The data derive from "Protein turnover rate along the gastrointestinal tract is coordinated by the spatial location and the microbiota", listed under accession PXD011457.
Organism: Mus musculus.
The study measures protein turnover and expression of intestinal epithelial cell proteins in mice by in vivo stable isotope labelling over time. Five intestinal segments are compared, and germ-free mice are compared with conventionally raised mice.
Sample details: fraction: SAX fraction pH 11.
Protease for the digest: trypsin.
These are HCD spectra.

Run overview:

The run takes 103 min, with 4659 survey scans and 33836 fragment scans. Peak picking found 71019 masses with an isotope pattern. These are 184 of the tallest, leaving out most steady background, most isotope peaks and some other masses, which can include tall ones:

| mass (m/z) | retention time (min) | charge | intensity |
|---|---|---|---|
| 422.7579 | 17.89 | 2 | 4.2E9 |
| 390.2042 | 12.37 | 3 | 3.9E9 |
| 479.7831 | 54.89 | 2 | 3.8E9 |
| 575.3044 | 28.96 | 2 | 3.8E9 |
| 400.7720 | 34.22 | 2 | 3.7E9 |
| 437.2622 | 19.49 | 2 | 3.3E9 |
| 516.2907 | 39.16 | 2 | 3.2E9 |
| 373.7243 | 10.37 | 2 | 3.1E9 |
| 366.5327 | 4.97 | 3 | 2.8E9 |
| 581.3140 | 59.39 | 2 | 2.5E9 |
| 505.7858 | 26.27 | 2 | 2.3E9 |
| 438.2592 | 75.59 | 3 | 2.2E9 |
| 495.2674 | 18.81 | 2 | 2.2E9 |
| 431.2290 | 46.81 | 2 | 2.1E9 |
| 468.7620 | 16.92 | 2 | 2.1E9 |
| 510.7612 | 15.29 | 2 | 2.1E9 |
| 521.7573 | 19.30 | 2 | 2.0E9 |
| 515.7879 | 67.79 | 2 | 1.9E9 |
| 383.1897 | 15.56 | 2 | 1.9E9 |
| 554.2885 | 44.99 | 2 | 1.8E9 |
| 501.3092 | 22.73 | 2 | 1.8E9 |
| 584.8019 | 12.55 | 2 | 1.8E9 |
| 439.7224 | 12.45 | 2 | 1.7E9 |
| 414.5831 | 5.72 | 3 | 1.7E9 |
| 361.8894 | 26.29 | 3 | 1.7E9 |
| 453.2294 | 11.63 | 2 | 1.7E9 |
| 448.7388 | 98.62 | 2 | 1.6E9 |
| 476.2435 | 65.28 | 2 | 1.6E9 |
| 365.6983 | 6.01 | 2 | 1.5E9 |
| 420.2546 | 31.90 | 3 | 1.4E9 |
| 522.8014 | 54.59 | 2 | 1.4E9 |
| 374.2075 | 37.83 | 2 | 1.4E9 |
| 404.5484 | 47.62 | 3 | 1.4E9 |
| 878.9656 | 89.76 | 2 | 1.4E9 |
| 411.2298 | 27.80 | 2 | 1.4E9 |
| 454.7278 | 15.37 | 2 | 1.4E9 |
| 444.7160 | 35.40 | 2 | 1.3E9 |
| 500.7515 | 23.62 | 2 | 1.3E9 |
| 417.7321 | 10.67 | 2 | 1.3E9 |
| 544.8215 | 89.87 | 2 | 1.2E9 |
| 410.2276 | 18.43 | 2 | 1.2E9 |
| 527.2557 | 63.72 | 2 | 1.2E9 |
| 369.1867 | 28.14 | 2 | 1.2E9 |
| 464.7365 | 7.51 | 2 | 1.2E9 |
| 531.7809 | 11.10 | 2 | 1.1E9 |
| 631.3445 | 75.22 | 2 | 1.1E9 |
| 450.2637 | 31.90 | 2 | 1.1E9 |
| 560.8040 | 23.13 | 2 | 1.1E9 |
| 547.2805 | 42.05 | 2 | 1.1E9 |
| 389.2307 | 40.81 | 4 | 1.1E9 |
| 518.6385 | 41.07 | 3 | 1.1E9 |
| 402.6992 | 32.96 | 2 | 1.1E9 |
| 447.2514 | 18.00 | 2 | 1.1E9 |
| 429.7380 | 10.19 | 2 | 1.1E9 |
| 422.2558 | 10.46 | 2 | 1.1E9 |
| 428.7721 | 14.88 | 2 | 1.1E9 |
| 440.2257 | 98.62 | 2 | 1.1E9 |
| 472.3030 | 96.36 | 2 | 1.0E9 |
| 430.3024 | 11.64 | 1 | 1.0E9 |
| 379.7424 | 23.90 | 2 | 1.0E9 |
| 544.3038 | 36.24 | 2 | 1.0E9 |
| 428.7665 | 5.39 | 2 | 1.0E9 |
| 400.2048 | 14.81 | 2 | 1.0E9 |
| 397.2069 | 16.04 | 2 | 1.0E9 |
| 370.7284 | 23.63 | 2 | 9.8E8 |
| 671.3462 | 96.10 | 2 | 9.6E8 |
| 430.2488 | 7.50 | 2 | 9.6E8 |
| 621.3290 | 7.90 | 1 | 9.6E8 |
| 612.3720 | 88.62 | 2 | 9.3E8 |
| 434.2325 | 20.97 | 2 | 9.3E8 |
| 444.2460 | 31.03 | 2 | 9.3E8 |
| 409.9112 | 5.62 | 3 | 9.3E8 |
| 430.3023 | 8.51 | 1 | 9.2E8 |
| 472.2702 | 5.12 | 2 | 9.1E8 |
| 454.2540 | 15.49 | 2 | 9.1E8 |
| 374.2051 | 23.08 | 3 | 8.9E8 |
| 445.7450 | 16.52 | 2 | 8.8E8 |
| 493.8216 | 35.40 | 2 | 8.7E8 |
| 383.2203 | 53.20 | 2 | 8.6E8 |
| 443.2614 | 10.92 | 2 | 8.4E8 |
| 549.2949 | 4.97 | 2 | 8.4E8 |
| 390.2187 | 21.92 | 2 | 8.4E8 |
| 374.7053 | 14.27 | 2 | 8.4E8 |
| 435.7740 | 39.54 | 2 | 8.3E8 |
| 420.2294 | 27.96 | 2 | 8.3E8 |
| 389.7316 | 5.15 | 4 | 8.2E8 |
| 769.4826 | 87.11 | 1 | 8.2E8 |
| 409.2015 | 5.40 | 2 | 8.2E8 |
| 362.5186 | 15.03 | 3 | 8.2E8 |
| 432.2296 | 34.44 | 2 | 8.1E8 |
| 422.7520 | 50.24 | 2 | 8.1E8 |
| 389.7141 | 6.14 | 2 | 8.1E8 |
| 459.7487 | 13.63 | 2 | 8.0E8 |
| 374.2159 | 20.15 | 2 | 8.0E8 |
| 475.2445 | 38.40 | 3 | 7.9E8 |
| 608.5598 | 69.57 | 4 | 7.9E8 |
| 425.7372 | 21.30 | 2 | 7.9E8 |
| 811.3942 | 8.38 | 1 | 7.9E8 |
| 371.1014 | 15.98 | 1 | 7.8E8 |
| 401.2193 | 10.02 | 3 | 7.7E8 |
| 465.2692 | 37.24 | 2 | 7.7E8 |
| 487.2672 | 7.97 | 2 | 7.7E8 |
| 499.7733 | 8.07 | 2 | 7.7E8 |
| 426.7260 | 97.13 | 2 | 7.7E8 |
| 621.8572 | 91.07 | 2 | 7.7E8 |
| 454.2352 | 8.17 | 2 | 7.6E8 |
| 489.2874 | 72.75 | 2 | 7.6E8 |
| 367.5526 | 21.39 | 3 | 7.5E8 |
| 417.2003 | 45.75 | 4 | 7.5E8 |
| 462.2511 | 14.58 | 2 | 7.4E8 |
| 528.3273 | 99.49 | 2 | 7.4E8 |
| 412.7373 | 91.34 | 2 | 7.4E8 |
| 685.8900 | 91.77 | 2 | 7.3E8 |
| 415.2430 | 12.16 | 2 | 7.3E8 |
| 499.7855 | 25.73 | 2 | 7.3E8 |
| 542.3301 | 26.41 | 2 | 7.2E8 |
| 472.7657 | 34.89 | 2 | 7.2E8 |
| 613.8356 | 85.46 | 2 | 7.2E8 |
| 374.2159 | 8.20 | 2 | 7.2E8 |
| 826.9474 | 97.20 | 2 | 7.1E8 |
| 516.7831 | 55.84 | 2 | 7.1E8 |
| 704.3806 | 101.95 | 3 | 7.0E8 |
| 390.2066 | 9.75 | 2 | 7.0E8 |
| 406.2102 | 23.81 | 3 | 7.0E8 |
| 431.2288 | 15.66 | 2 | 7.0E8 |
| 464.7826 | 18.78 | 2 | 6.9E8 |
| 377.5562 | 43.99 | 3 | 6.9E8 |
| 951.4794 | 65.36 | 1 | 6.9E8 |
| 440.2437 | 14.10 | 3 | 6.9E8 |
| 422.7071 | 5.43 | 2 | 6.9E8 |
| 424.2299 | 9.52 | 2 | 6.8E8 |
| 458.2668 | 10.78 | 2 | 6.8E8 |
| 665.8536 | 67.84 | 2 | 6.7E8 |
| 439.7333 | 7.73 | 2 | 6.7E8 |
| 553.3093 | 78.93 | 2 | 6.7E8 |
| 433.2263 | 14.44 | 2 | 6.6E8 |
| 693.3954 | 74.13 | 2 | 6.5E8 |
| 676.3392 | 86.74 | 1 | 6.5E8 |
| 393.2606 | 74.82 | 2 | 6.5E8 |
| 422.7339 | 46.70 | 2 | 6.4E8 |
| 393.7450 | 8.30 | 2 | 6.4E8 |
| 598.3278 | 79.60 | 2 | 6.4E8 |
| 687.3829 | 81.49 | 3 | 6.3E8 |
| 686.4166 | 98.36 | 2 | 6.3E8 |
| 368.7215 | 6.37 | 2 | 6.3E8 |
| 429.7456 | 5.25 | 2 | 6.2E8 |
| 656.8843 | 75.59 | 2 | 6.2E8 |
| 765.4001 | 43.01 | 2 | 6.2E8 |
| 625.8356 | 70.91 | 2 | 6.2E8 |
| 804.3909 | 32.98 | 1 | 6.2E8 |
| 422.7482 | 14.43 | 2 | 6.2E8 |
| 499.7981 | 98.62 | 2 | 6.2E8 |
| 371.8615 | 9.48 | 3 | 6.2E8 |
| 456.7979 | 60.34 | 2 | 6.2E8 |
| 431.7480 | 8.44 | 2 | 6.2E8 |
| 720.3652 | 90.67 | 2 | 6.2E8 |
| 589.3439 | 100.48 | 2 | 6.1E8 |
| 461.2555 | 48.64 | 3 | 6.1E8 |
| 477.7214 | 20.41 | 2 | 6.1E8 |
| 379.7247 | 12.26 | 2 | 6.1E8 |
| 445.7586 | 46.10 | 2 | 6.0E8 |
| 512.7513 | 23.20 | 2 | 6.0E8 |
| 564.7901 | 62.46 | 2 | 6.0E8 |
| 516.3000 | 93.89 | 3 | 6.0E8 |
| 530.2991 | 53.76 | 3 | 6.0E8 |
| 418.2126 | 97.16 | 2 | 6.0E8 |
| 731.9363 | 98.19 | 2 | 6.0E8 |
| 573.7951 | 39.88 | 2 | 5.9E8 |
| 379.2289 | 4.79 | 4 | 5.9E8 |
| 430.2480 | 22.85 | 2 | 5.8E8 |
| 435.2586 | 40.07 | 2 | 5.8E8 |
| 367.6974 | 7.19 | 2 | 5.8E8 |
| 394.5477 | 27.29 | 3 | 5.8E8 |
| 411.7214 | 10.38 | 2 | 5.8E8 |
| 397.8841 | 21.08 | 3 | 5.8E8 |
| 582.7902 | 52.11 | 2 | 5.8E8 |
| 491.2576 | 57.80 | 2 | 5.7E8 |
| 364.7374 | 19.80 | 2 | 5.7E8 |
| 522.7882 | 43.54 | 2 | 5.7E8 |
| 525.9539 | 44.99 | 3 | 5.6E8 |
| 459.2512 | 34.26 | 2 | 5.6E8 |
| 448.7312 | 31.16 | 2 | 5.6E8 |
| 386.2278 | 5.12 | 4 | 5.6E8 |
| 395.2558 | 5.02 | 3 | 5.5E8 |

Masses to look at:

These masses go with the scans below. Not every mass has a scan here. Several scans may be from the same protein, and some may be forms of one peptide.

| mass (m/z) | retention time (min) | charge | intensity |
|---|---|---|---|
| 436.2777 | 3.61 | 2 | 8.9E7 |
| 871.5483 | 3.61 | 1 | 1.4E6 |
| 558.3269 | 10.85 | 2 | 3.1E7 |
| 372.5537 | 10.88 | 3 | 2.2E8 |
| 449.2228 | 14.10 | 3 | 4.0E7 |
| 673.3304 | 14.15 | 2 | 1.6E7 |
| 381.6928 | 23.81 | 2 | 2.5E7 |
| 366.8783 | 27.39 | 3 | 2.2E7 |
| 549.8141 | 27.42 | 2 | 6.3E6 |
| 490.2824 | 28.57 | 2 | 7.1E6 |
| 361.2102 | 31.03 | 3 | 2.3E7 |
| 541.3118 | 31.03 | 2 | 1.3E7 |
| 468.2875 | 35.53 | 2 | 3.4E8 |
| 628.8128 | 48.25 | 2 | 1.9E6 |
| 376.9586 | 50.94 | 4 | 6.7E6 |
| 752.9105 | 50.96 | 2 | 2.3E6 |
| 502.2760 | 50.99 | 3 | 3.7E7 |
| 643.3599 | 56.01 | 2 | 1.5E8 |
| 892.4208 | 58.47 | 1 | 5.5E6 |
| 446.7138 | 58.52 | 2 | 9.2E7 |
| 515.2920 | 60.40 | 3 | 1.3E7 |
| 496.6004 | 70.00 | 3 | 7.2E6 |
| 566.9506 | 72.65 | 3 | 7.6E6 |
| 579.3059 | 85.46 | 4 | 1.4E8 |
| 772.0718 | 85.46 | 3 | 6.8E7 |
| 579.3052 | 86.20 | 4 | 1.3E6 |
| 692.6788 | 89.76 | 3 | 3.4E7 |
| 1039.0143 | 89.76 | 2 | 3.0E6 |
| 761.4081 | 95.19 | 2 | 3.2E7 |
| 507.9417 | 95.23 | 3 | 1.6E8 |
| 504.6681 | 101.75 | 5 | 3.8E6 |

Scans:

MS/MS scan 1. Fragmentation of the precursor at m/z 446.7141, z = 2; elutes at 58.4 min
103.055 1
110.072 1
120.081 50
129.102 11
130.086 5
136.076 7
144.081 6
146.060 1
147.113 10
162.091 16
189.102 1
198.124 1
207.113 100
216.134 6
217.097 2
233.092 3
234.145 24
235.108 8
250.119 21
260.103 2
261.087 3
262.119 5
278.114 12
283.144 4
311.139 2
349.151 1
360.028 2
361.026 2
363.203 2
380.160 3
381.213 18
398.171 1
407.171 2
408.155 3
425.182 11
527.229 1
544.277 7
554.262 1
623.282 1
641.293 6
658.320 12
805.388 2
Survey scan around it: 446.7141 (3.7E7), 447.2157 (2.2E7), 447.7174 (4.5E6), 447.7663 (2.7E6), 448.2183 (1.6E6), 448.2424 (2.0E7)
Candidate: SFNYFSK - almost certain
Source protein: Cytochrome P450 2C55 (Cyp2c55, Q9D816)
Matched peaks:
120.081 imm F
129.102 y1-H2O+
130.086 y1-NH3+
136.076 imm Y
147.113 y1+
207.113 a2+
216.134 y2-H2O+
217.097 b2-H2O+
234.145 y2+
235.108 b2+
250.119 internal-NY-CO
262.119 internal-FN
278.114 internal-NY
283.144 internal-YF-CO
311.139 internal-YF
349.151 b3+
363.203 y3-H2O+
380.160 internal-YFS-H2O
381.213 y3+
398.171 internal-YFS
425.182 internal-FNY
544.277 y4+
641.293 y5-NH3+
658.320 y5+
805.388 y6+

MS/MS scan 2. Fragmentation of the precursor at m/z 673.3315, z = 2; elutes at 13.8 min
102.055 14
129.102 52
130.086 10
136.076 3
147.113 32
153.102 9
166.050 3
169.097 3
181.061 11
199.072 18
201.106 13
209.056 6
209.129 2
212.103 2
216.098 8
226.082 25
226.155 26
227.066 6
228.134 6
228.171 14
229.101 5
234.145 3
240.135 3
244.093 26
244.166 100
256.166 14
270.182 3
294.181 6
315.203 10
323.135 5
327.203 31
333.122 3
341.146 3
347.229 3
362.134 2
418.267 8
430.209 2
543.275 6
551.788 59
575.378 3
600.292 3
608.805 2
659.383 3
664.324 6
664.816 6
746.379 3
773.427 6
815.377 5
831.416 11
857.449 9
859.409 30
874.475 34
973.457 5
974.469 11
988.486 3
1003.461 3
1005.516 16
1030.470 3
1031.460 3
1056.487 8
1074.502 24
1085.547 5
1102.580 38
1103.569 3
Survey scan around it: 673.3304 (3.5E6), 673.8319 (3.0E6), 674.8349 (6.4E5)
Candidate: ENPMTNRSTAPK - almost certain
Source protein: Sulfotransferase 1C2 (Sult1c2, Q9D939)
Matched peaks:
102.055 a1+
129.102 y1-H2O+
130.086 y1-NH3+
147.113 y1+
169.097 internal-AP
201.106 internal-PM-CO
212.103 internal-NP
216.098 a2+
226.082 b2-H2O+
226.155 y2-H2O+
227.066 b2-NH3+
229.101 internal-PM
244.093 b2+
244.166 y2+
315.203 y3+
323.135 b3-H2O+
341.146 b3+
543.275 y10-NH3++
551.788 y10++
600.292 y11-NH3++
608.805 y11++
659.383 y6+
664.324 parent-H2O++
664.816 parent-NH3++
773.427 y7+
857.449 y8-NH3+
874.475 y8+
988.486 y9-NH3+
1003.461 a9+
1005.516 y9+
1031.460 b9+
1085.547 y10-NH3+

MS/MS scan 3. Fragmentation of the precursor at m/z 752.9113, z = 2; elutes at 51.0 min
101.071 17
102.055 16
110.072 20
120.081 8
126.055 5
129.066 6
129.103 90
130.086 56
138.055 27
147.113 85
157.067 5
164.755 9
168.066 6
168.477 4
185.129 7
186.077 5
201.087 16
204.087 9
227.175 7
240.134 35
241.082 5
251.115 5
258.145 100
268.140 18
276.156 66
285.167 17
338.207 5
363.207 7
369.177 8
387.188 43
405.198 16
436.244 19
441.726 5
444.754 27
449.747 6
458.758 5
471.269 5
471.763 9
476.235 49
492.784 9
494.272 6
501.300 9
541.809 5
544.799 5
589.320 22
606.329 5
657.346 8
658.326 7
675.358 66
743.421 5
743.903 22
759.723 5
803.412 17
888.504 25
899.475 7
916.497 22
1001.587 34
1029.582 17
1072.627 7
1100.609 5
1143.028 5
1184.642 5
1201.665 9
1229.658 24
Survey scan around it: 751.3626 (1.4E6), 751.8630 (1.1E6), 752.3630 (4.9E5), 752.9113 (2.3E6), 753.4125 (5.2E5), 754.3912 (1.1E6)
Candidate: QRKFDQLLAEEK - almost certain
Source protein: Myosin-14 (Myh14, Q6URW6)
Matched peaks:
101.071 a1+
102.055 imm E
120.081 imm F
129.103 y1-H2O+
130.086 y1-NH3+
147.113 y1+
185.129 internal-LA
201.087 internal-AE
227.175 internal-LL
258.145 y2-H2O+
268.140 b2-NH3+
276.156 y2+
285.167 b2+
387.188 y3-H2O+
405.198 y3+
449.747 b7-H2O++
458.758 b7++
476.235 y4+
541.809 b9-H2O++
589.320 y5+
606.329 b10-H2O++
657.346 b5-H2O+
658.326 b5-NH3+
675.358 b5+
743.903 parent-H2O++
803.412 b6+
888.504 a7+
899.475 b7-NH3+
916.497 b7+
1001.587 a8+
1029.582 b8+
1201.665 a10+
1229.658 b10+

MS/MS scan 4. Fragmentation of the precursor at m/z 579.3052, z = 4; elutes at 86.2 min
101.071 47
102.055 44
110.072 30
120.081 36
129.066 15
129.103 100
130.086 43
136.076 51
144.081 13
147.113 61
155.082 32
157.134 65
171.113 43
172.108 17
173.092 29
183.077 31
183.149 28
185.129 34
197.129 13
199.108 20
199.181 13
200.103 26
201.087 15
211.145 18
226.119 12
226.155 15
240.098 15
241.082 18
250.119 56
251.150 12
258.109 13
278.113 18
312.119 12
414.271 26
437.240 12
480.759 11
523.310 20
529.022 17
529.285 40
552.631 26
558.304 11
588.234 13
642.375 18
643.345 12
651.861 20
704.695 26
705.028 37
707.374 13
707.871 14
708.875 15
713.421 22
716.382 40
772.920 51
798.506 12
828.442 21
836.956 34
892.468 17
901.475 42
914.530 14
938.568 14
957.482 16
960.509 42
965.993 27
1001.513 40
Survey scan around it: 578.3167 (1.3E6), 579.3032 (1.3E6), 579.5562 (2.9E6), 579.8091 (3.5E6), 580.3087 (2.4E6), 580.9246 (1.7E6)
Candidate: LAQAEEQLEQESRERILSGK - almost certain
Source protein: Myosin-14 (Myh14, Q6URW6)
Matched peaks:
101.071 imm Q
102.055 imm E
129.103 y1-H2O+
130.086 y1-NH3+
147.113 y1+
157.134 a2+
185.129 b2+
523.310 y9++
529.285 internal-SRER
558.304 y14+++
643.345 y11-NH3++
651.861 y11++
707.374 y12-H2O++
707.871 y12-NH3++
716.382 y12++
772.920 y13++
828.442 y14-NH3++
836.956 y14++
892.468 y15-H2O++
901.475 y15++
957.482 y16-NH3++
965.993 y16++
1001.513 y17++

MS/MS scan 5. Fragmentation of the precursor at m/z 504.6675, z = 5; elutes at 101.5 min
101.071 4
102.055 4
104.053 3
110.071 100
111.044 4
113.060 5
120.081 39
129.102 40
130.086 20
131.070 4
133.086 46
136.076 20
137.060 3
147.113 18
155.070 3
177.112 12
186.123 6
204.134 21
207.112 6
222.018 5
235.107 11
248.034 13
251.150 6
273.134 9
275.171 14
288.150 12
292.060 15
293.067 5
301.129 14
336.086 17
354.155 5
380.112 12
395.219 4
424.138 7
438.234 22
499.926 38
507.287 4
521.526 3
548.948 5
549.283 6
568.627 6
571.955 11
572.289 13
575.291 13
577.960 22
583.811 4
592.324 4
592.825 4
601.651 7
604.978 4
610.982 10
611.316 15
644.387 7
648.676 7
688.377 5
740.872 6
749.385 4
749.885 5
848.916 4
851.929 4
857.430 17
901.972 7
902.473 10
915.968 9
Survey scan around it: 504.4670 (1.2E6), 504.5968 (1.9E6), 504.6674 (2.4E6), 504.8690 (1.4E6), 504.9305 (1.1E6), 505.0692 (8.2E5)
Candidate: FQRPRNLRDQADFSVLHYAGK with an M+1 precursor - almost certain
Source protein: Myosin-14 (Myh14, Q6URW6)
Matched peaks:
101.071 imm Q
110.071 imm H
120.081 imm F
129.102 y1-H2O+
130.086 y1-NH3+
136.076 imm Y
147.113 y1+
186.123 y2-H2O+
204.134 y2+
207.112 internal-FS-CO
235.107 internal-FS
251.150 internal-LH
273.134 internal-HY-CO
275.171 y3+
288.150 y5++
301.129 internal-HY
395.219 b9+++
438.234 y4+
499.926 b12+++
548.948 b13+++
549.283 b13+++ M+1
575.291 y5+
577.960 b14+++
583.811 b9-NH3++
592.324 b9++
592.825 b9++ M+1
610.982 b15+++
611.316 b15+++ M+1
648.676 b16+++
688.377 y6+
740.872 b12-NH3++
749.385 b12++
749.885 b12++ M+1
851.929 y15-NH3++
857.430 b14-H2O++
915.968 b15++

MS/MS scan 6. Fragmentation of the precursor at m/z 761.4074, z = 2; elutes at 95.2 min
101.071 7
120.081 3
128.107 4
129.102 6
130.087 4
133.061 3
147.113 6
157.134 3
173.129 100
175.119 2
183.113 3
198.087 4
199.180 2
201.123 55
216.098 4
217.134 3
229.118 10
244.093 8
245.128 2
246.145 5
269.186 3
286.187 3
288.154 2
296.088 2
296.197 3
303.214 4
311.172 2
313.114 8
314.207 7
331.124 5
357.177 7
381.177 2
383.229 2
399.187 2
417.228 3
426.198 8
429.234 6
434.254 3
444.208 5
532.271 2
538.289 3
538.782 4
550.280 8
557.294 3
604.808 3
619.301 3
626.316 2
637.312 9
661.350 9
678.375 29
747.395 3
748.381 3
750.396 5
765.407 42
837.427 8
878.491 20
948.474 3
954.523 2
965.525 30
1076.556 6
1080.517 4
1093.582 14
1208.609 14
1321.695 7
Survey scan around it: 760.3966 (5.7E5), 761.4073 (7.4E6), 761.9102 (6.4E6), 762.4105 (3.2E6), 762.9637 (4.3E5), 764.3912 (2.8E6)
Candidate: SILDQSISPFMRK - almost certain
Source protein: Sulfotransferase 1C2 (Sult1c2, Q9D939)
Matched peaks:
101.071 imm Q
120.081 imm F
129.102 y1-H2O+
130.087 y1-NH3+
147.113 y1+
173.129 a2+
183.113 b2-H2O+
198.087 internal-QS-H2O
201.123 b2+
216.098 internal-QS
217.134 internal-PF-CO
229.118 internal-LD
244.093 internal-DQ
245.128 internal-PF
286.187 y2-NH3+
288.154 internal-SIS
296.197 b3-H2O+
303.214 y2+
313.114 internal-DQS-H2O
314.207 b3+
331.124 internal-DQS
357.177 internal-LDQ
417.228 y3-NH3+
429.234 b4+
434.254 y3+
444.208 internal-LDQS
532.271 internal-PFMR
538.289 y9-H2O++
538.782 y9-NH3++
557.294 b5+
604.808 y10++
626.316 b6-H2O+
661.350 y11++
678.375 y5+
747.395 y6-H2O+
748.381 y6-NH3+
765.407 y6+
878.491 y7+
965.525 y8+
1076.556 y9-NH3+
1093.582 y9+
1208.609 y10+
1321.695 y11+

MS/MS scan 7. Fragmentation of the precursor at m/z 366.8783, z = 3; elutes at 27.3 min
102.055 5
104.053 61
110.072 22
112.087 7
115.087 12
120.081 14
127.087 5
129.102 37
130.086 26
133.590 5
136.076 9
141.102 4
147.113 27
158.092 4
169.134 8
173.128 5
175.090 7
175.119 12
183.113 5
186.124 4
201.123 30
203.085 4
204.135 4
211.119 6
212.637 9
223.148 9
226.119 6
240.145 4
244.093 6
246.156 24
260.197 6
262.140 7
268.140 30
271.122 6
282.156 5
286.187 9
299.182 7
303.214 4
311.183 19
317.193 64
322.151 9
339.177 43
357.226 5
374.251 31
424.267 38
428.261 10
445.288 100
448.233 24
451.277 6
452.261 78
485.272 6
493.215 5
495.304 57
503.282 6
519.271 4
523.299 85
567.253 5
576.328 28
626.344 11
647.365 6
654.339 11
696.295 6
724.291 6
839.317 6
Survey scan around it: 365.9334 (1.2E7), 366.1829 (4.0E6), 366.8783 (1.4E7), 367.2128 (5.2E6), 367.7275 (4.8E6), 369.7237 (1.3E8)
Candidate: [Gln->pyro-Glu]-QRALAMAARK - almost certain
Source protein: Myosin-14 (Myh14, Q6URW6)
Matched peaks:
104.053 imm M
112.087 imm R-NH3
129.102 y1-H2O+
130.086 y1-NH3+
147.113 y1+
175.090 internal-AM-CO
203.085 internal-AM
223.148 y4++
240.145 a2+
268.140 b2+
286.187 y2-NH3+
299.182 internal-AAR
303.214 y2+
311.183 a3+
322.151 b3-NH3+
339.177 b3+
357.226 y3-NH3+
374.251 y3+
424.267 a4+
428.261 y4-NH3+
445.288 y4+
452.261 b4+
495.304 a5+
523.299 b5+
576.328 y5+
626.344 a6+
647.365 y6+
654.339 b6+

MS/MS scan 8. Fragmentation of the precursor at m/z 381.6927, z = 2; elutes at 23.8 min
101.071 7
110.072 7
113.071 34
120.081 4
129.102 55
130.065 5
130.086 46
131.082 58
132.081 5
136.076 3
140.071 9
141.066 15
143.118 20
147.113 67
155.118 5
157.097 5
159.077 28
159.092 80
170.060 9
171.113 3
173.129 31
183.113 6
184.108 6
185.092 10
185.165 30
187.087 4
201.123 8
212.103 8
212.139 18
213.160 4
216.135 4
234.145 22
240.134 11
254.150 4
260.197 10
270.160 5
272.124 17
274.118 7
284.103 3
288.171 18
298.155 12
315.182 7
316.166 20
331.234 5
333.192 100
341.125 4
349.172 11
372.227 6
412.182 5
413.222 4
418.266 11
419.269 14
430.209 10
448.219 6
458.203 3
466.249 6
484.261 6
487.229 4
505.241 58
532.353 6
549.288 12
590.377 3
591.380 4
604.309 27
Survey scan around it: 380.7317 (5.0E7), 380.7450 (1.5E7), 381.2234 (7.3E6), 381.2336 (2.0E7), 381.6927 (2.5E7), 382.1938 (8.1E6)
Candidate: GTVGDWK - almost certain
Source protein: Sulfotransferase 1C2 (Sult1c2, Q9D939)
Matched peaks:
129.102 y1-H2O+
130.086 y1-NH3+
131.082 a2+
141.066 b2-H2O+
147.113 y1+
157.097 internal-VG
159.077 b2+
159.092 imm W
173.129 internal-TV-CO
183.113 internal-TV-H2O
201.123 internal-TV
240.134 b3-H2O+
272.124 internal-VGD
315.182 y2-H2O+
316.166 y2-NH3+
333.192 y2+
412.182 b5-H2O+
430.209 y3-H2O+
448.219 y3+
458.203 internal-VGDW
487.229 y4-H2O+
505.241 y4+
604.309 y5+

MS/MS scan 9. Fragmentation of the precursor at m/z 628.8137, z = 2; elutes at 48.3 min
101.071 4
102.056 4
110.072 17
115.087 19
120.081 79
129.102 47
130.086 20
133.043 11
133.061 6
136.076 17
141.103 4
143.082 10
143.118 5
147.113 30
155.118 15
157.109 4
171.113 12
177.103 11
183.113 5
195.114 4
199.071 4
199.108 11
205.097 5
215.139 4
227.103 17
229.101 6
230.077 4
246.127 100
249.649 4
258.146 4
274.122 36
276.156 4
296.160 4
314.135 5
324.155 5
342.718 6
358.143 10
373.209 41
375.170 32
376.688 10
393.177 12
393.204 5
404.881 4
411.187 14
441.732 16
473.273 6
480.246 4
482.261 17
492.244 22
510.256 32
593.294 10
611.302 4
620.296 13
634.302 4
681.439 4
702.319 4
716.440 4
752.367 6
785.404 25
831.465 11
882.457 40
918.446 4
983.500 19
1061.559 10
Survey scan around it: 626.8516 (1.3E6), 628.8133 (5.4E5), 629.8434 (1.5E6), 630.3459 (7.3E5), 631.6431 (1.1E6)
Candidate: C[Carbamidomethyl]LTPPESVPEK - almost certain
Source protein: N-acetylgalactosamine-6-sulfatase (Galns, Q571E4)
Matched peaks:
102.056 imm E
129.102 y1-H2O+
130.086 y1-NH3+
133.043 a1+
147.113 y1+
171.113 internal-TP-CO
195.114 internal-PP
199.108 internal-TP
215.139 internal-LT
227.103 internal-PE
246.127 a2+
258.146 y2-H2O+
274.122 b2+
276.156 y2+
296.160 internal-TPP
314.135 internal-PES
324.155 internal-PPE
373.209 y3+
375.170 b3+
393.204 y7++
411.187 internal-PPES
441.732 y8++
510.256 internal-PPESV
620.296 parent-NH3++
785.404 y7+
882.457 y8+
983.500 y9+

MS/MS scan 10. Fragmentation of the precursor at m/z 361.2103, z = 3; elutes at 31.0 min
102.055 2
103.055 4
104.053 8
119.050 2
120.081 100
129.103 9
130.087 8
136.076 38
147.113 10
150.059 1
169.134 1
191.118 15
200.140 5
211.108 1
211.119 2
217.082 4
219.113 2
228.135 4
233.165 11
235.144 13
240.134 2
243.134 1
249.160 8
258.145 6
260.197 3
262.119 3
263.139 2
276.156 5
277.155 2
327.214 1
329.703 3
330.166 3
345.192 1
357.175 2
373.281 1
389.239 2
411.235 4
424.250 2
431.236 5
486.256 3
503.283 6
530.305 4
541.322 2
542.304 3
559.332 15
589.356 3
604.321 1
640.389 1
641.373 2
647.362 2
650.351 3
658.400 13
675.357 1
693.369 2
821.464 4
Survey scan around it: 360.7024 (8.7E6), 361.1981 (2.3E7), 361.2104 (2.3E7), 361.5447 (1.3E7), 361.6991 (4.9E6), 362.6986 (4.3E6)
Candidate: FLYVARNAK - almost certain
Source protein: Sulfotransferase 1C2 (Sult1c2, Q9D939)
Matched peaks:
120.081 imm F
129.103 y1-H2O+
130.087 y1-NH3+
136.076 imm Y
147.113 y1+
200.140 y2-H2O+
233.165 a2+
235.144 internal-YV-CO
249.160 internal-LY-CO
263.139 internal-YV
277.155 internal-LY
327.214 internal-VAR
329.703 y6++
411.235 y7++
542.304 y5-NH3+
559.332 y5+
641.373 y6-NH3+
658.400 y6+
821.464 y7+

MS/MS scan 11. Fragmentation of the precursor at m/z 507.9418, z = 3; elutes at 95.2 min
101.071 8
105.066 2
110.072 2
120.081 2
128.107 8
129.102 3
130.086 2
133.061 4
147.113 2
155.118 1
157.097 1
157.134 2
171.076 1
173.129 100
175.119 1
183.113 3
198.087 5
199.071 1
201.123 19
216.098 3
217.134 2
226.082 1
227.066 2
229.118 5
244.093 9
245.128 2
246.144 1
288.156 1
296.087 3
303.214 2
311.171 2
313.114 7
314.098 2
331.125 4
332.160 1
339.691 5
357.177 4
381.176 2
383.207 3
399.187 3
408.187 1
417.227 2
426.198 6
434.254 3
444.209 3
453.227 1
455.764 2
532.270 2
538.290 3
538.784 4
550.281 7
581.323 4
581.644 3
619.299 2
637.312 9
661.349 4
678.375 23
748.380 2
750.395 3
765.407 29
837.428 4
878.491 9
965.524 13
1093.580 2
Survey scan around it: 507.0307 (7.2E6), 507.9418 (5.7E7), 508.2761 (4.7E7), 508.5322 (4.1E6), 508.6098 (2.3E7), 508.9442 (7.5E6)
Same neutral mass as scan 6, in a different charge state and at about the same time. Shared peaks include that scan's y2+, y3+, y5+, y6+, y7+, y8+, y9+ and y11++.
Candidate: SILDQSISPFMRK - almost certain
Source protein: Sulfotransferase 1C2 (Sult1c2, Q9D939)
Matched peaks:
101.071 imm Q
120.081 imm F
129.102 y1-H2O+
130.086 y1-NH3+
147.113 y1+
173.129 a2+
183.113 b2-H2O+
198.087 internal-QS-H2O
201.123 b2+
216.098 internal-QS
217.134 internal-PF-CO
229.118 internal-LD
244.093 internal-DQ
245.128 internal-PF
288.156 internal-SIS
303.214 y2+
313.114 internal-DQS-H2O
331.125 internal-DQS
332.160 internal-SPF
339.691 y5++
357.177 internal-LDQ
383.207 y6++
417.227 y3-NH3+
434.254 y3+
444.209 internal-LDQS
532.270 internal-PFMR
538.290 y9-H2O++
538.784 y9-NH3++
581.323 y4+
661.349 y11++
678.375 y5+
748.380 y6-NH3+
765.407 y6+
878.491 y7+
965.524 y8+
1093.580 y9+

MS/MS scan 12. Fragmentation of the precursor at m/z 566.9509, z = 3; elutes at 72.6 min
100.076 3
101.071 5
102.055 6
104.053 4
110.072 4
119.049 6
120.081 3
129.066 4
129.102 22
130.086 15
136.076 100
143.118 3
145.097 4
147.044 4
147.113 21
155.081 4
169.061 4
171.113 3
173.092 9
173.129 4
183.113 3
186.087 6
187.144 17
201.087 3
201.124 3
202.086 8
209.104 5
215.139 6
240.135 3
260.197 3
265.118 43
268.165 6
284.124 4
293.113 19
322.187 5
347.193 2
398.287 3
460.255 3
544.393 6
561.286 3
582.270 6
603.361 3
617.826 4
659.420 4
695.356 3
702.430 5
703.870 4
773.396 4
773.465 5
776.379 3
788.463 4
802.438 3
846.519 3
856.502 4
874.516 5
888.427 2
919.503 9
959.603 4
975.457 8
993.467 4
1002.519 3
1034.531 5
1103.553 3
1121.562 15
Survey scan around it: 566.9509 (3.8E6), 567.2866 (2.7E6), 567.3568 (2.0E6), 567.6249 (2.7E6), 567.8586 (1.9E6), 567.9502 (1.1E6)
Candidate: YEATISDMEDRLKK - almost certain
Source protein: Myosin-14 (Myh14, Q6URW6)
Matched peaks:
102.055 imm E
104.053 imm M
129.102 y1-H2O+
130.086 y1-NH3+
136.076 imm Y
145.097 internal-AT-CO
147.113 y1+
155.081 internal-AT-H2O
173.092 internal-AT
173.129 internal-IS-CO
183.113 internal-IS-H2O
187.144 internal-TI-CO
201.087 internal-EA
201.124 internal-IS
215.139 internal-TI
265.118 a2+
293.113 b2+
398.287 internal-RLK
460.255 y7++
544.393 y4+
561.286 y9++
617.826 y10++
659.420 y5+
695.356 y12-NH3++
703.870 y12++
788.463 y6+
919.503 y7+
1034.531 y8+
1103.553 y9-H2O+
1121.562 y9+
Likely interfering peptide: RLLGYVATLK (2+, m/z 567.36): y2+ 260.197, b5+ 603.361, b6+ 702.430, b7+ 773.465, b8+ 874.516

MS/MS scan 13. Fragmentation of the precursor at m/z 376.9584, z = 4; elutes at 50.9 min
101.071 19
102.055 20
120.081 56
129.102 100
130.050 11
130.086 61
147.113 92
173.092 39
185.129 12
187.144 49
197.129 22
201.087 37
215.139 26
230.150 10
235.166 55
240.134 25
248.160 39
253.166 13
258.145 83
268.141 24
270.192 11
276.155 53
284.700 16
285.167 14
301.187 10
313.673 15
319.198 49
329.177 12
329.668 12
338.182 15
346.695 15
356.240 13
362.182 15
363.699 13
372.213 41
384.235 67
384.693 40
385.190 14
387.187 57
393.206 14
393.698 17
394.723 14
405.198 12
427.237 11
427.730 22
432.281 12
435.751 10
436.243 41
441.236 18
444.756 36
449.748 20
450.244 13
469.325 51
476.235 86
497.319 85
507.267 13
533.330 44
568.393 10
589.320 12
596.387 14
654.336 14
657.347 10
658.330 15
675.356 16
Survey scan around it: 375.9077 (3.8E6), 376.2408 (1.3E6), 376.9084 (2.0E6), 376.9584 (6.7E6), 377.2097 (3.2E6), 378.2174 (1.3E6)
Same neutral mass as scan 3, at another charge and at about the same time. Shared peaks include that scan's b2+, b5+, y1+, y2+, y3+, y4+ and y5+.
Candidate: QRKFDQLLAEEK - almost certain
Source protein: Myosin-14 (Myh14, Q6URW6)
Matched peaks:
101.071 a1+
102.055 imm E
120.081 imm F
129.102 y1-H2O+
130.086 y1-NH3+
147.113 y1+
258.145 y2-H2O+
268.141 b2-NH3+
276.155 y2+
285.167 b2+
329.177 b5-H2O++
329.668 b5-NH3++
338.182 b5++
387.187 y3-H2O+
393.206 b6-H2O++
393.698 b6-NH3++
405.198 y3+
449.748 b7-H2O++
450.244 b7-NH3++
476.235 y4+
589.320 y5+
657.347 b5-H2O+
658.330 b5-NH3+
675.356 b5+
Likely interfering peptide: IRNLVTIATK (3+, m/z 376.91): y2+ 248.160, b2+ 270.192, y3+ 319.198, b3+ 384.235, y4+ 432.281, b4+ 497.319, y5+ 533.330, b5+ 596.387

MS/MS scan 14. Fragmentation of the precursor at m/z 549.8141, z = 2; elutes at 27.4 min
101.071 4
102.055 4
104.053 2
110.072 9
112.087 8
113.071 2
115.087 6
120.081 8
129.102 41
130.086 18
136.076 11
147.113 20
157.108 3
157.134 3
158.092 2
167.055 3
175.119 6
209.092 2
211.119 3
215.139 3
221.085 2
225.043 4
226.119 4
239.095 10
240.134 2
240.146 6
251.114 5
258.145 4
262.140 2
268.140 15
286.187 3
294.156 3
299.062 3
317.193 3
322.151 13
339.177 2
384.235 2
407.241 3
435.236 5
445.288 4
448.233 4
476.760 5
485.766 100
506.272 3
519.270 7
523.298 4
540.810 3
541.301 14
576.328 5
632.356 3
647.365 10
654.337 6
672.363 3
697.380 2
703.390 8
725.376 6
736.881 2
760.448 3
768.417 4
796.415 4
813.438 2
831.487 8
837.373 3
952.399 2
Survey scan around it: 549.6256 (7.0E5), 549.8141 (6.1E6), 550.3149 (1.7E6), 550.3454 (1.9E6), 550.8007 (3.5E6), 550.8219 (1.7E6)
Same neutral mass as scan 7, in a different charge state and at about the same time. The peaks in common include that scan's b2+, b3+, b5+, b6+, y1+, y4+, y5+ and y6+.
Candidate: [Gln->pyro-Glu]-QRALAMAARK - almost certain
Source protein: Myosin-14 (Myh14, Q6URW6)
Matched peaks:
101.071 imm Q
104.053 imm M
112.087 imm R-NH3
129.102 y1-H2O+
130.086 y1-NH3+
147.113 y1+
240.146 a2+
251.114 b2-NH3+
268.140 b2+
286.187 y2-NH3+
322.151 b3-NH3+
339.177 b3+
435.236 b4-NH3+
445.288 y4+
476.760 b9++
506.272 b5-NH3+
523.298 b5+
540.810 parent-H2O++
541.301 parent-NH3++
576.328 y5+
647.365 y6+
654.337 b6+
697.380 a7+
725.376 b7+
760.448 y7+
768.417 a8+
796.415 b8+
831.487 y8+

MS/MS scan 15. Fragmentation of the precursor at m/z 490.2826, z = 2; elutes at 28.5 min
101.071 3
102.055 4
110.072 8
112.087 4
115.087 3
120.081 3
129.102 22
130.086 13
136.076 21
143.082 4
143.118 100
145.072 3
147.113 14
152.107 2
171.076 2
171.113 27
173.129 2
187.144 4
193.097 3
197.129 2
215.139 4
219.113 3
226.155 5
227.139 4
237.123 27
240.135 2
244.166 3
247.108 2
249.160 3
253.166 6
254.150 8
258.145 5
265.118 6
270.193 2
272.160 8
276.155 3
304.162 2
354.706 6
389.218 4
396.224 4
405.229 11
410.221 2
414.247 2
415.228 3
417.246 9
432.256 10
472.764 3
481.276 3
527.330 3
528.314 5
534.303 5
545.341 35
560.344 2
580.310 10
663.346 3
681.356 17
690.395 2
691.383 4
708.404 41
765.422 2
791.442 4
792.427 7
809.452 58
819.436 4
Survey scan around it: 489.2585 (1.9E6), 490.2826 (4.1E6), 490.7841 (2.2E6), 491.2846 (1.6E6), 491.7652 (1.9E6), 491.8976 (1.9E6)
Candidate: GLTYLREK - almost certain
Source protein: Dual specificity mitogen-activated protein kinase kinase 1 (Map2k1, P31938)
Matched peaks:
102.055 imm E
112.087 imm R-NH3
129.102 y1-H2O+
130.086 y1-NH3+
136.076 imm Y
143.118 a2+
147.113 y1+
171.113 b2+
187.144 internal-LT-CO
197.129 internal-LT-H2O
215.139 internal-LT
237.123 internal-TY-CO
244.166 a3+
247.108 internal-TY-H2O
254.150 b3-H2O+
258.145 y2-H2O+
265.118 internal-TY
270.193 internal-LR
272.160 b3+
276.155 y2+
354.706 y5++
396.224 y6-H2O++
405.229 y6++
414.247 y3-H2O+
415.228 y3-NH3+
432.256 y3+
481.276 parent-H2O++
527.330 y4-H2O+
528.314 y4-NH3+
534.303 internal-TYLR
545.341 y4+
690.395 y5-H2O+
691.383 y5-NH3+
708.404 y5+
791.442 y6-H2O+
792.427 y6-NH3+
809.452 y6+

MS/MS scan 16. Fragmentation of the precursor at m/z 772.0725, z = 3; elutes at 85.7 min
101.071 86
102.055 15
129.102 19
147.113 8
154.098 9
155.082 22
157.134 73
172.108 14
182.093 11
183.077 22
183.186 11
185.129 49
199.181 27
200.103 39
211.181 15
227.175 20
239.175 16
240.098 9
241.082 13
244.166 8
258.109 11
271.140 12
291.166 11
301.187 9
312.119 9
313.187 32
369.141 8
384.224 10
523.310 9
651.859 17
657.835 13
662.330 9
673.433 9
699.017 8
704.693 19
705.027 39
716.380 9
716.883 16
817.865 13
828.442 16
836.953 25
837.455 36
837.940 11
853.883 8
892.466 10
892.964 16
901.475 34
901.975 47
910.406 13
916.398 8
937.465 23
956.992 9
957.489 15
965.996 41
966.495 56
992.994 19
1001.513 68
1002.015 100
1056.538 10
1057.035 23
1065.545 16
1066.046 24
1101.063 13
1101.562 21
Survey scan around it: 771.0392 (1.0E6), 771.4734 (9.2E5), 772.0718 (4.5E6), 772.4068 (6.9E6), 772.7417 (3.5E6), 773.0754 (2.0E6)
Same neutral mass as scan 4, in a different charge state. Recurring here: that scan's y1+, y9++, y11++, y12++, y14++, y15++, y16++ and y17++.
Candidate: LAQAEEQLEQESRERILSGK - almost certain
Source protein: Myosin-14 (Myh14, Q6URW6)
Matched peaks:
101.071 imm Q
102.055 imm E
129.102 y1-H2O+
147.113 y1+
157.134 a2+
185.129 b2+
271.140 internal-AQA
291.166 y3+
313.187 b3+
384.224 b4+
523.310 y9++
651.859 y11++
673.433 y6+
716.380 y12++
716.883 y12++ M+1
828.442 y14-NH3++
836.953 y14++
837.455 y14++ M+1
892.466 y15-H2O++
892.964 y15-NH3++
901.475 y15++
901.975 y15++ M+1
956.992 y16-H2O++
957.489 y16-NH3++
965.996 y16++
966.495 y16++ M+1
992.994 y17-NH3++
1001.513 y17++
1002.015 y17++ M+1
1056.538 y18-H2O++
1057.035 y18-NH3++
1065.545 y18++
1066.046 y18++ M+1
1101.063 y19++
1101.562 y19++ M+1

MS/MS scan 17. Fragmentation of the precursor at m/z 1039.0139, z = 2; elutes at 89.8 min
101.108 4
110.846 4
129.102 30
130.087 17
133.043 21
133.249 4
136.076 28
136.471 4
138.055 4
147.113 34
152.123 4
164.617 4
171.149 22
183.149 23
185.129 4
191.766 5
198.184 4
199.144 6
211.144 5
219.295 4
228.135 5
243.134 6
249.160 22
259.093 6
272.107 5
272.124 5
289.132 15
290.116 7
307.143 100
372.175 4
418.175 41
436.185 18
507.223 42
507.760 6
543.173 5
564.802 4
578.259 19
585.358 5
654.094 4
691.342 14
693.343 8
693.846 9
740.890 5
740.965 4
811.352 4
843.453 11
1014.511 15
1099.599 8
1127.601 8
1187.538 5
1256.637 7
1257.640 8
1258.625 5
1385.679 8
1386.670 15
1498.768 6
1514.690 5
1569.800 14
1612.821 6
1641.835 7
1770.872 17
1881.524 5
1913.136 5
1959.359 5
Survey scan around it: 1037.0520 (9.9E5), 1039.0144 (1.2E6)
Candidate: VVGC[Carbamidomethyl]ARTVGNIEELAAEC[Carbamidomethyl]K with an M+1 precursor - almost certain
Source protein: Dehydrogenase/reductase SDR family member 11 (Dhrs11, Q3U0B3)
Matched peaks:
101.108 imm K
129.102 y1-H2O+
130.087 y1-NH3+
133.043 imm C(cam)
147.113 y1+
171.149 a2+
185.129 internal-LA
199.144 b2+
228.135 internal-NI
243.134 internal-IE
259.093 internal-EE
272.124 internal-AAE
289.132 y2-H2O+
290.116 y2-NH3+
307.143 y2+
372.175 internal-IEE
418.175 y3-H2O+
436.185 y3+
507.223 y4+
507.760 b10++
578.259 y5+
691.342 y6+
693.343 b13++
693.846 b13++ M+1
740.890 b14-H2O++
843.453 b8+
1014.511 b10+
1099.599 a11+
1127.601 b11+
1256.637 b12+
1257.640 b12+ M+1
1385.679 b13+
1386.670 b13+ M+1
1498.768 b14+
1569.800 b15+

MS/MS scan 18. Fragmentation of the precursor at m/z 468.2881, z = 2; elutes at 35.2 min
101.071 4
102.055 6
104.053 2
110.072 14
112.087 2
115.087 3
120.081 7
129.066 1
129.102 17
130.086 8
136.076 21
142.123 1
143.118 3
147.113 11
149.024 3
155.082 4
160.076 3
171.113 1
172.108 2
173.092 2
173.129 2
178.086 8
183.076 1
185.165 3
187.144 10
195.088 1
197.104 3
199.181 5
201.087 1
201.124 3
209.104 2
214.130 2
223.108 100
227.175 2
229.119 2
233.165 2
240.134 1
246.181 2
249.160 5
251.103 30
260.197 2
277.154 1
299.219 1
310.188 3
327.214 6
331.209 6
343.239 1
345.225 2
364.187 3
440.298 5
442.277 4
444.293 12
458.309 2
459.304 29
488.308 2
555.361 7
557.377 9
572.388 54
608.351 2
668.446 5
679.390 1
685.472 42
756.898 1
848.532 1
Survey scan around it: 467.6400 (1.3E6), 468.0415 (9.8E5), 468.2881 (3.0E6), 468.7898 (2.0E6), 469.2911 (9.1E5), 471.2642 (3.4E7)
Candidate: SYILGRVK - almost certain
Source protein: Cytochrome P450 2C55 (Cyp2c55, Q9D816)
Matched peaks:
112.087 imm R-NH3
129.102 y1-H2O+
130.086 y1-NH3+
136.076 imm Y
143.118 internal-LG-CO
147.113 y1+
171.113 internal-LG
199.181 internal-IL-CO
214.130 internal-GR
223.108 a2+
227.175 internal-IL
246.181 y2+
249.160 internal-YI-CO
251.103 b2+
277.154 internal-YI
327.214 internal-LGR
343.239 y6++
364.187 b3+
440.298 internal-ILGR
442.277 y4-NH3+
459.304 y4+
555.361 y5-NH3+
572.388 y5+
668.446 y6-NH3+
685.472 y6+
848.532 y7+

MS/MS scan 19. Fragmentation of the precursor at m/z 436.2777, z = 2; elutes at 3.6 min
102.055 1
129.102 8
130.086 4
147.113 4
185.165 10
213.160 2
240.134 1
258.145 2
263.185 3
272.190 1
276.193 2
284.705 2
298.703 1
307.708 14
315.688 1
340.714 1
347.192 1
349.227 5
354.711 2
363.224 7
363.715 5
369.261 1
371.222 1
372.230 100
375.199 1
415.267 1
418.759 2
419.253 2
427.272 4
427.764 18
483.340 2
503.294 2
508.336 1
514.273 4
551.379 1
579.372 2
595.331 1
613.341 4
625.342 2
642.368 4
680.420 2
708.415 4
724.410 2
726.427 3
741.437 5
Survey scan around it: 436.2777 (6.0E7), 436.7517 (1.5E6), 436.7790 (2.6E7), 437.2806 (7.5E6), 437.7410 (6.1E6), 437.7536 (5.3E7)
Candidate: LVRRAEK - almost certain
Source protein: Myosin-14 (Myh14, Q6URW6)
Matched peaks:
102.055 imm E
129.102 y1-H2O+
130.086 y1-NH3+
147.113 y1+
185.165 a2+
213.160 b2+
258.145 y2-H2O+
263.185 b4++
298.703 b5++
347.192 y3+
354.711 b6-NH3++
363.224 b6++
369.261 b3+
371.222 y6-NH3++
427.272 parent-H2O++
427.764 parent-NH3++
503.294 y4+
508.336 b4-NH3+
579.372 b5-NH3+
642.368 y5-NH3+
708.415 b6-NH3+
741.437 y6-NH3+

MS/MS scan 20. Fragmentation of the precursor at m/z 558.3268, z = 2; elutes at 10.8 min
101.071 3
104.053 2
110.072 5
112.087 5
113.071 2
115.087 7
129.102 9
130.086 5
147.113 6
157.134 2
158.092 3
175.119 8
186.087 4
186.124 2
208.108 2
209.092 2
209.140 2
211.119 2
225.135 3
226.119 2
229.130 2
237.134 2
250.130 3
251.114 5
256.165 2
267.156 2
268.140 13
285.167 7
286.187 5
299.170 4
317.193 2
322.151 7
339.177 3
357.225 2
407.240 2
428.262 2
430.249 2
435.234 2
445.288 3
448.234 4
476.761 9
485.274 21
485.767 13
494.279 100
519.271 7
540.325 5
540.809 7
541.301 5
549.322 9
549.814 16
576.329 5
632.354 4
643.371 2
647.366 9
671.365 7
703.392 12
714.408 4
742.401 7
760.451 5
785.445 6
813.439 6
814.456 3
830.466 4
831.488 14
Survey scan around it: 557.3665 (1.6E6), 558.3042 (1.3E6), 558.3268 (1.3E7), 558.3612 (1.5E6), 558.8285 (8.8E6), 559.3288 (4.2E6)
Relative to scan 14, the neutral mass is about 17.03 Da heavier. The peaks in common include that scan's y1+, y4+, y5+, y6+, y7+ and y8+. Moved by the same mass: scan 14's b2+ to 285.167, b5+ to 540.325, b6+ to 671.365, b7+ to 742.401, b8+ to 813.439.
Candidate: QRALAMAARK - almost certain
Source protein: Myosin-14 (Myh14, Q6URW6)
Matched peaks:
101.071 a1+
104.053 imm M
112.087 imm R-NH3
129.102 y1-H2O+
130.086 y1-NH3+
147.113 y1+
256.165 internal-ALA
267.156 b2-H2O+
268.140 b2-NH3+
285.167 b2+
286.187 y2-NH3+
339.177 b3-NH3+
357.225 y3-NH3+
428.262 y4-NH3+
445.288 y4+
476.761 b9-NH3++
485.274 b9++
540.325 b5+
549.322 parent-H2O++
549.814 parent-NH3++
576.329 y5+
643.371 a6+
647.366 y6+
671.365 b6+
714.408 a7+
742.401 b7+
760.451 y7+
785.445 a8+
813.439 b8+
814.456 y8-NH3+
831.488 y8+

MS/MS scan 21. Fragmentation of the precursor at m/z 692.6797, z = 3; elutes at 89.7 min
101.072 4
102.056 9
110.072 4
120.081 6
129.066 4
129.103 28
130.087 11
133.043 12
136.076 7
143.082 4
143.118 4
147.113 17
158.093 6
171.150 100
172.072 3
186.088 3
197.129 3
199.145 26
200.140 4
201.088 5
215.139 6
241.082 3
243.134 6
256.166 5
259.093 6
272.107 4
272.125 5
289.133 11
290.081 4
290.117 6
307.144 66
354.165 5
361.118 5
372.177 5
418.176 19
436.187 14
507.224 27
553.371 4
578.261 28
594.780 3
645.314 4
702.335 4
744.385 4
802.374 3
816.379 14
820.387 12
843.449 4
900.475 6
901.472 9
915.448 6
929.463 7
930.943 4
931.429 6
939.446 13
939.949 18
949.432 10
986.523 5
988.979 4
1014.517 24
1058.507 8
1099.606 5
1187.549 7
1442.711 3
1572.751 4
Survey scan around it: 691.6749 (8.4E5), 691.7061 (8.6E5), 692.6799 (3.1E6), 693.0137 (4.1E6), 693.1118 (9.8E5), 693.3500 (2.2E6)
Candidate: VVGC[Carbamidomethyl]ARTVGNIEELAAEC[Carbamidomethyl]K - almost certain
Source protein: Dehydrogenase/reductase SDR family member 11 (Dhrs11, Q3U0B3)
Matched peaks:
102.056 imm E
129.103 y1-H2O+
130.087 y1-NH3+
133.043 imm C(cam)
143.082 internal-AA
147.113 y1+
171.150 a2+
172.072 internal-GN
199.145 b2+
201.088 internal-AE
215.139 internal-IE-CO
241.082 internal-EE-H2O
243.134 internal-IE
256.166 b3+
259.093 internal-EE
272.125 internal-AAE
289.133 y2-H2O+
290.081 internal-EC[Carbamidomethyl]
290.117 y2-NH3+
307.144 y2+
354.165 internal-IEE-H2O
361.118 internal-AEC[Carbamidomethyl]
372.177 internal-IEE
418.176 y3-H2O+
436.187 y3+
507.224 y4+
578.261 y5+
744.385 b7+
802.374 y7-H2O+
820.387 y7+
843.449 b8+
900.475 b9+
931.429 y8-H2O+
939.446 y17++
939.949 y17++ M+1
949.432 y8+
986.523 a10+
988.979 y18++
1014.517 b10+

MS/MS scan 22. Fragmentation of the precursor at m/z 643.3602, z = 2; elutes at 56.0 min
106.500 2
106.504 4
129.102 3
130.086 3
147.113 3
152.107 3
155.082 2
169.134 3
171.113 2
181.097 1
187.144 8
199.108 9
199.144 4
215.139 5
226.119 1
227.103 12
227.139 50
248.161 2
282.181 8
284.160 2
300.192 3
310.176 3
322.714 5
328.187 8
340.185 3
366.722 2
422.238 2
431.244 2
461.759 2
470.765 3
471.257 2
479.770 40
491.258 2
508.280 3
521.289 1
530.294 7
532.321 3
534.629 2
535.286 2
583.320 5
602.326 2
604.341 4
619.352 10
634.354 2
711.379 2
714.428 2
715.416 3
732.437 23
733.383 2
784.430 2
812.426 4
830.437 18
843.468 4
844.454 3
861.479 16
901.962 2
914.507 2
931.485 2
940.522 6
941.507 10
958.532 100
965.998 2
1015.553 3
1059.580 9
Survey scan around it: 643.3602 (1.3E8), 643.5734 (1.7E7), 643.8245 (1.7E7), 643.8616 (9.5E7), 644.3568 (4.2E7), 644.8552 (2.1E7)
Candidate: [Acetyl]-ALTPELSRQTK - almost certain
Source protein: Sulfotransferase 1C2 (Sult1c2, Q9D939)
Matched peaks:
129.102 y1-H2O+
130.086 y1-NH3+
147.113 y1+
171.113 internal-TP-CO
181.097 internal-TP-H2O
187.144 internal-LT-CO
199.108 internal-TP
199.144 a2+
215.139 internal-LT
227.103 internal-PE
227.139 b2+
248.161 y2+
300.192 a3+
310.176 y5++
328.187 b3+
340.185 internal-PEL
366.722 y6++
422.238 y7-H2O++
431.244 y7++
470.765 y8-H2O++
471.257 y8-NH3++
479.770 y8++
521.289 y9-H2O++
530.294 y9++
532.321 y4+
583.320 internal-PELSR
602.326 y5-NH3+
619.352 y5+
634.354 parent-H2O++
711.379 internal-PELSRQ
714.428 y6-H2O+
715.416 y6-NH3+
732.437 y6+
843.468 y7-H2O+
844.454 y7-NH3+
861.479 y7+
940.522 y8-H2O+
941.507 y8-NH3+
958.532 y8+
1059.580 y9+

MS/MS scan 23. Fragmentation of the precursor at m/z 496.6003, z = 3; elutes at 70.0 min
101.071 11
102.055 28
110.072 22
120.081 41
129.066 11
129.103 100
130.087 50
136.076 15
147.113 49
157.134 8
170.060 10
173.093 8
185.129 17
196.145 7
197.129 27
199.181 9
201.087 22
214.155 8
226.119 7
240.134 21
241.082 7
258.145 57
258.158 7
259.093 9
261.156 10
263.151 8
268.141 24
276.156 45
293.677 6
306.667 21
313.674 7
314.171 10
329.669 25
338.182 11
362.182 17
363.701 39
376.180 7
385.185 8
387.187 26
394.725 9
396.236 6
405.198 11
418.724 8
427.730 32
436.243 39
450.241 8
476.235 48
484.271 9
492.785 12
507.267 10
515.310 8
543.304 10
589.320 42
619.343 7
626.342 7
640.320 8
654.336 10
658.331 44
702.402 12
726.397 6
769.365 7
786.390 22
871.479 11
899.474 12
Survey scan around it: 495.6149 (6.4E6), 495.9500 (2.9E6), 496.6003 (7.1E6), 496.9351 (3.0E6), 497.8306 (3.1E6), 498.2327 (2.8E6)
Relative to scan 13, this peptide measures about 17.03 Da lighter. Shared peaks include that scan's y1+, y2+, y3+, y4+ and y5+. Shifted by that mass, divided by the ion's charge: that scan's b2+ to 268.141, b5+ to 658.331, b5++ to 329.669.
Candidate: [Gln->pyro-Glu]-QRKFDQLLAEEK - almost certain
Source protein: Myosin-14 (Myh14, Q6URW6)
Matched peaks:
101.071 imm Q
102.055 imm E
120.081 imm F
129.103 y1-H2O+
130.087 y1-NH3+
147.113 y1+
157.134 internal-LA-CO
173.093 internal-AE-CO
185.129 internal-LA
201.087 internal-AE
241.082 internal-EE-H2O
258.145 y2-H2O+
259.093 internal-EE
263.151 b4-H2O++
268.141 b2+
276.156 y2+
314.171 internal-LAE
329.669 b5++
385.185 b6-NH3++
387.187 y3-H2O+
396.236 b3+
405.198 y3+
450.241 b7++
476.235 y4+
515.310 a4+
543.304 b4+
589.320 y5+
640.320 b5-H2O+
658.331 b5+
702.402 y6+
769.365 b6-NH3+
786.390 b6+
871.479 a7+
899.474 b7+

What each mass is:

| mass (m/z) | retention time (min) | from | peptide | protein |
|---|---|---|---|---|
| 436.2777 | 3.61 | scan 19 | LVRRAEK | Myh14 |
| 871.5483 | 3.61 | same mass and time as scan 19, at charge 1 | LVRRAEK | Myh14 |
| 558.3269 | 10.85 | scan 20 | QRALAMAARK | Myh14 |
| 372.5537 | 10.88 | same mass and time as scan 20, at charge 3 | QRALAMAARK | Myh14 |
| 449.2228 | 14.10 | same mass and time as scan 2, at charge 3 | ENPMTNRSTAPK | Sult1c2 |
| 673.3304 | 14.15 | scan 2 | ENPMTNRSTAPK | Sult1c2 |
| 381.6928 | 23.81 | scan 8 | GTVGDWK | Sult1c2 |
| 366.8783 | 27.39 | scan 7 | [Gln->pyro-Glu]-QRALAMAARK | Myh14 |
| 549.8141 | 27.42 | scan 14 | [Gln->pyro-Glu]-QRALAMAARK | Myh14 |
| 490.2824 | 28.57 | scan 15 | GLTYLREK | Map2k1 |
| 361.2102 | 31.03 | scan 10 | FLYVARNAK | Sult1c2 |
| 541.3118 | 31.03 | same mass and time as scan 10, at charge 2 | FLYVARNAK | Sult1c2 |
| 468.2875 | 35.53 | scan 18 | SYILGRVK | Cyp2c55 |
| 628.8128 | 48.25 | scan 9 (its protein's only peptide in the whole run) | C[Carbamidomethyl]LTPPESVPEK | Galns (rests on one peptide) |
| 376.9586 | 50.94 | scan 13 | QRKFDQLLAEEK | Myh14 |
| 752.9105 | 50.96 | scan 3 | QRKFDQLLAEEK | Myh14 |
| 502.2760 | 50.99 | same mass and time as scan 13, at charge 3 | QRKFDQLLAEEK | Myh14 |
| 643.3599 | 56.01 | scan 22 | [Acetyl]-ALTPELSRQTK | Sult1c2 |
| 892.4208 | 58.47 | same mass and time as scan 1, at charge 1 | SFNYFSK | Cyp2c55 |
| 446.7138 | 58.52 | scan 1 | SFNYFSK | Cyp2c55 |
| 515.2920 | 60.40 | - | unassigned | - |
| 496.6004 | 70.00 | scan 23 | [Gln->pyro-Glu]-QRKFDQLLAEEK | Myh14 |
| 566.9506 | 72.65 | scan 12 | YEATISDMEDRLKK | Myh14 |
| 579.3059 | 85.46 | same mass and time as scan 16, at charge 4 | LAQAEEQLEQESRERILSGK | Myh14 |
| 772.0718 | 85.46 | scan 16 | LAQAEEQLEQESRERILSGK | Myh14 |
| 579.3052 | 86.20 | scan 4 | LAQAEEQLEQESRERILSGK | Myh14 |
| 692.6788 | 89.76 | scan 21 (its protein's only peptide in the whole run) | VVGC[Carbamidomethyl]ARTVGNIEELAAEC[Carbamidomethyl]K | Dhrs11 (rests on one peptide) |
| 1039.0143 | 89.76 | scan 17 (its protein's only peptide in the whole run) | VVGC[Carbamidomethyl]ARTVGNIEELAAEC[Carbamidomethyl]K with an M+1 precursor | Dhrs11 (rests on one peptide) |
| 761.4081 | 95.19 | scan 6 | SILDQSISPFMRK | Sult1c2 |
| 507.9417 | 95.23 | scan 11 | SILDQSISPFMRK | Sult1c2 |
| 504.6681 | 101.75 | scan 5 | FQRPRNLRDQADFSVLHYAGK with an M+1 precursor | Myh14 |

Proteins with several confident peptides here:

- Scans 1 and 18: 2 peptides of Cytochrome P450 2C55 (Cyp2c55, Q9D816). These scans cover residues 53-59 and 242-249 of its 490 residues.
- Scans 2, 6, 8, 10, 11 and 22: 5 peptides of Sulfotransferase 1C2 (Sult1c2, Q9D939). These scans cover residues 2-12, 126-134 and 235-266 of its 296 residues.
- Scans 3, 4, 5, 7, 12, 13, 14, 16, 19, 20 and 23: 6 peptides of Myosin-14 (Myh14, Q6URW6). These scans cover residues 586-606, 1053-1066, 1471-1482, 1632-1641 and 1844-1870 of its 2000 residues.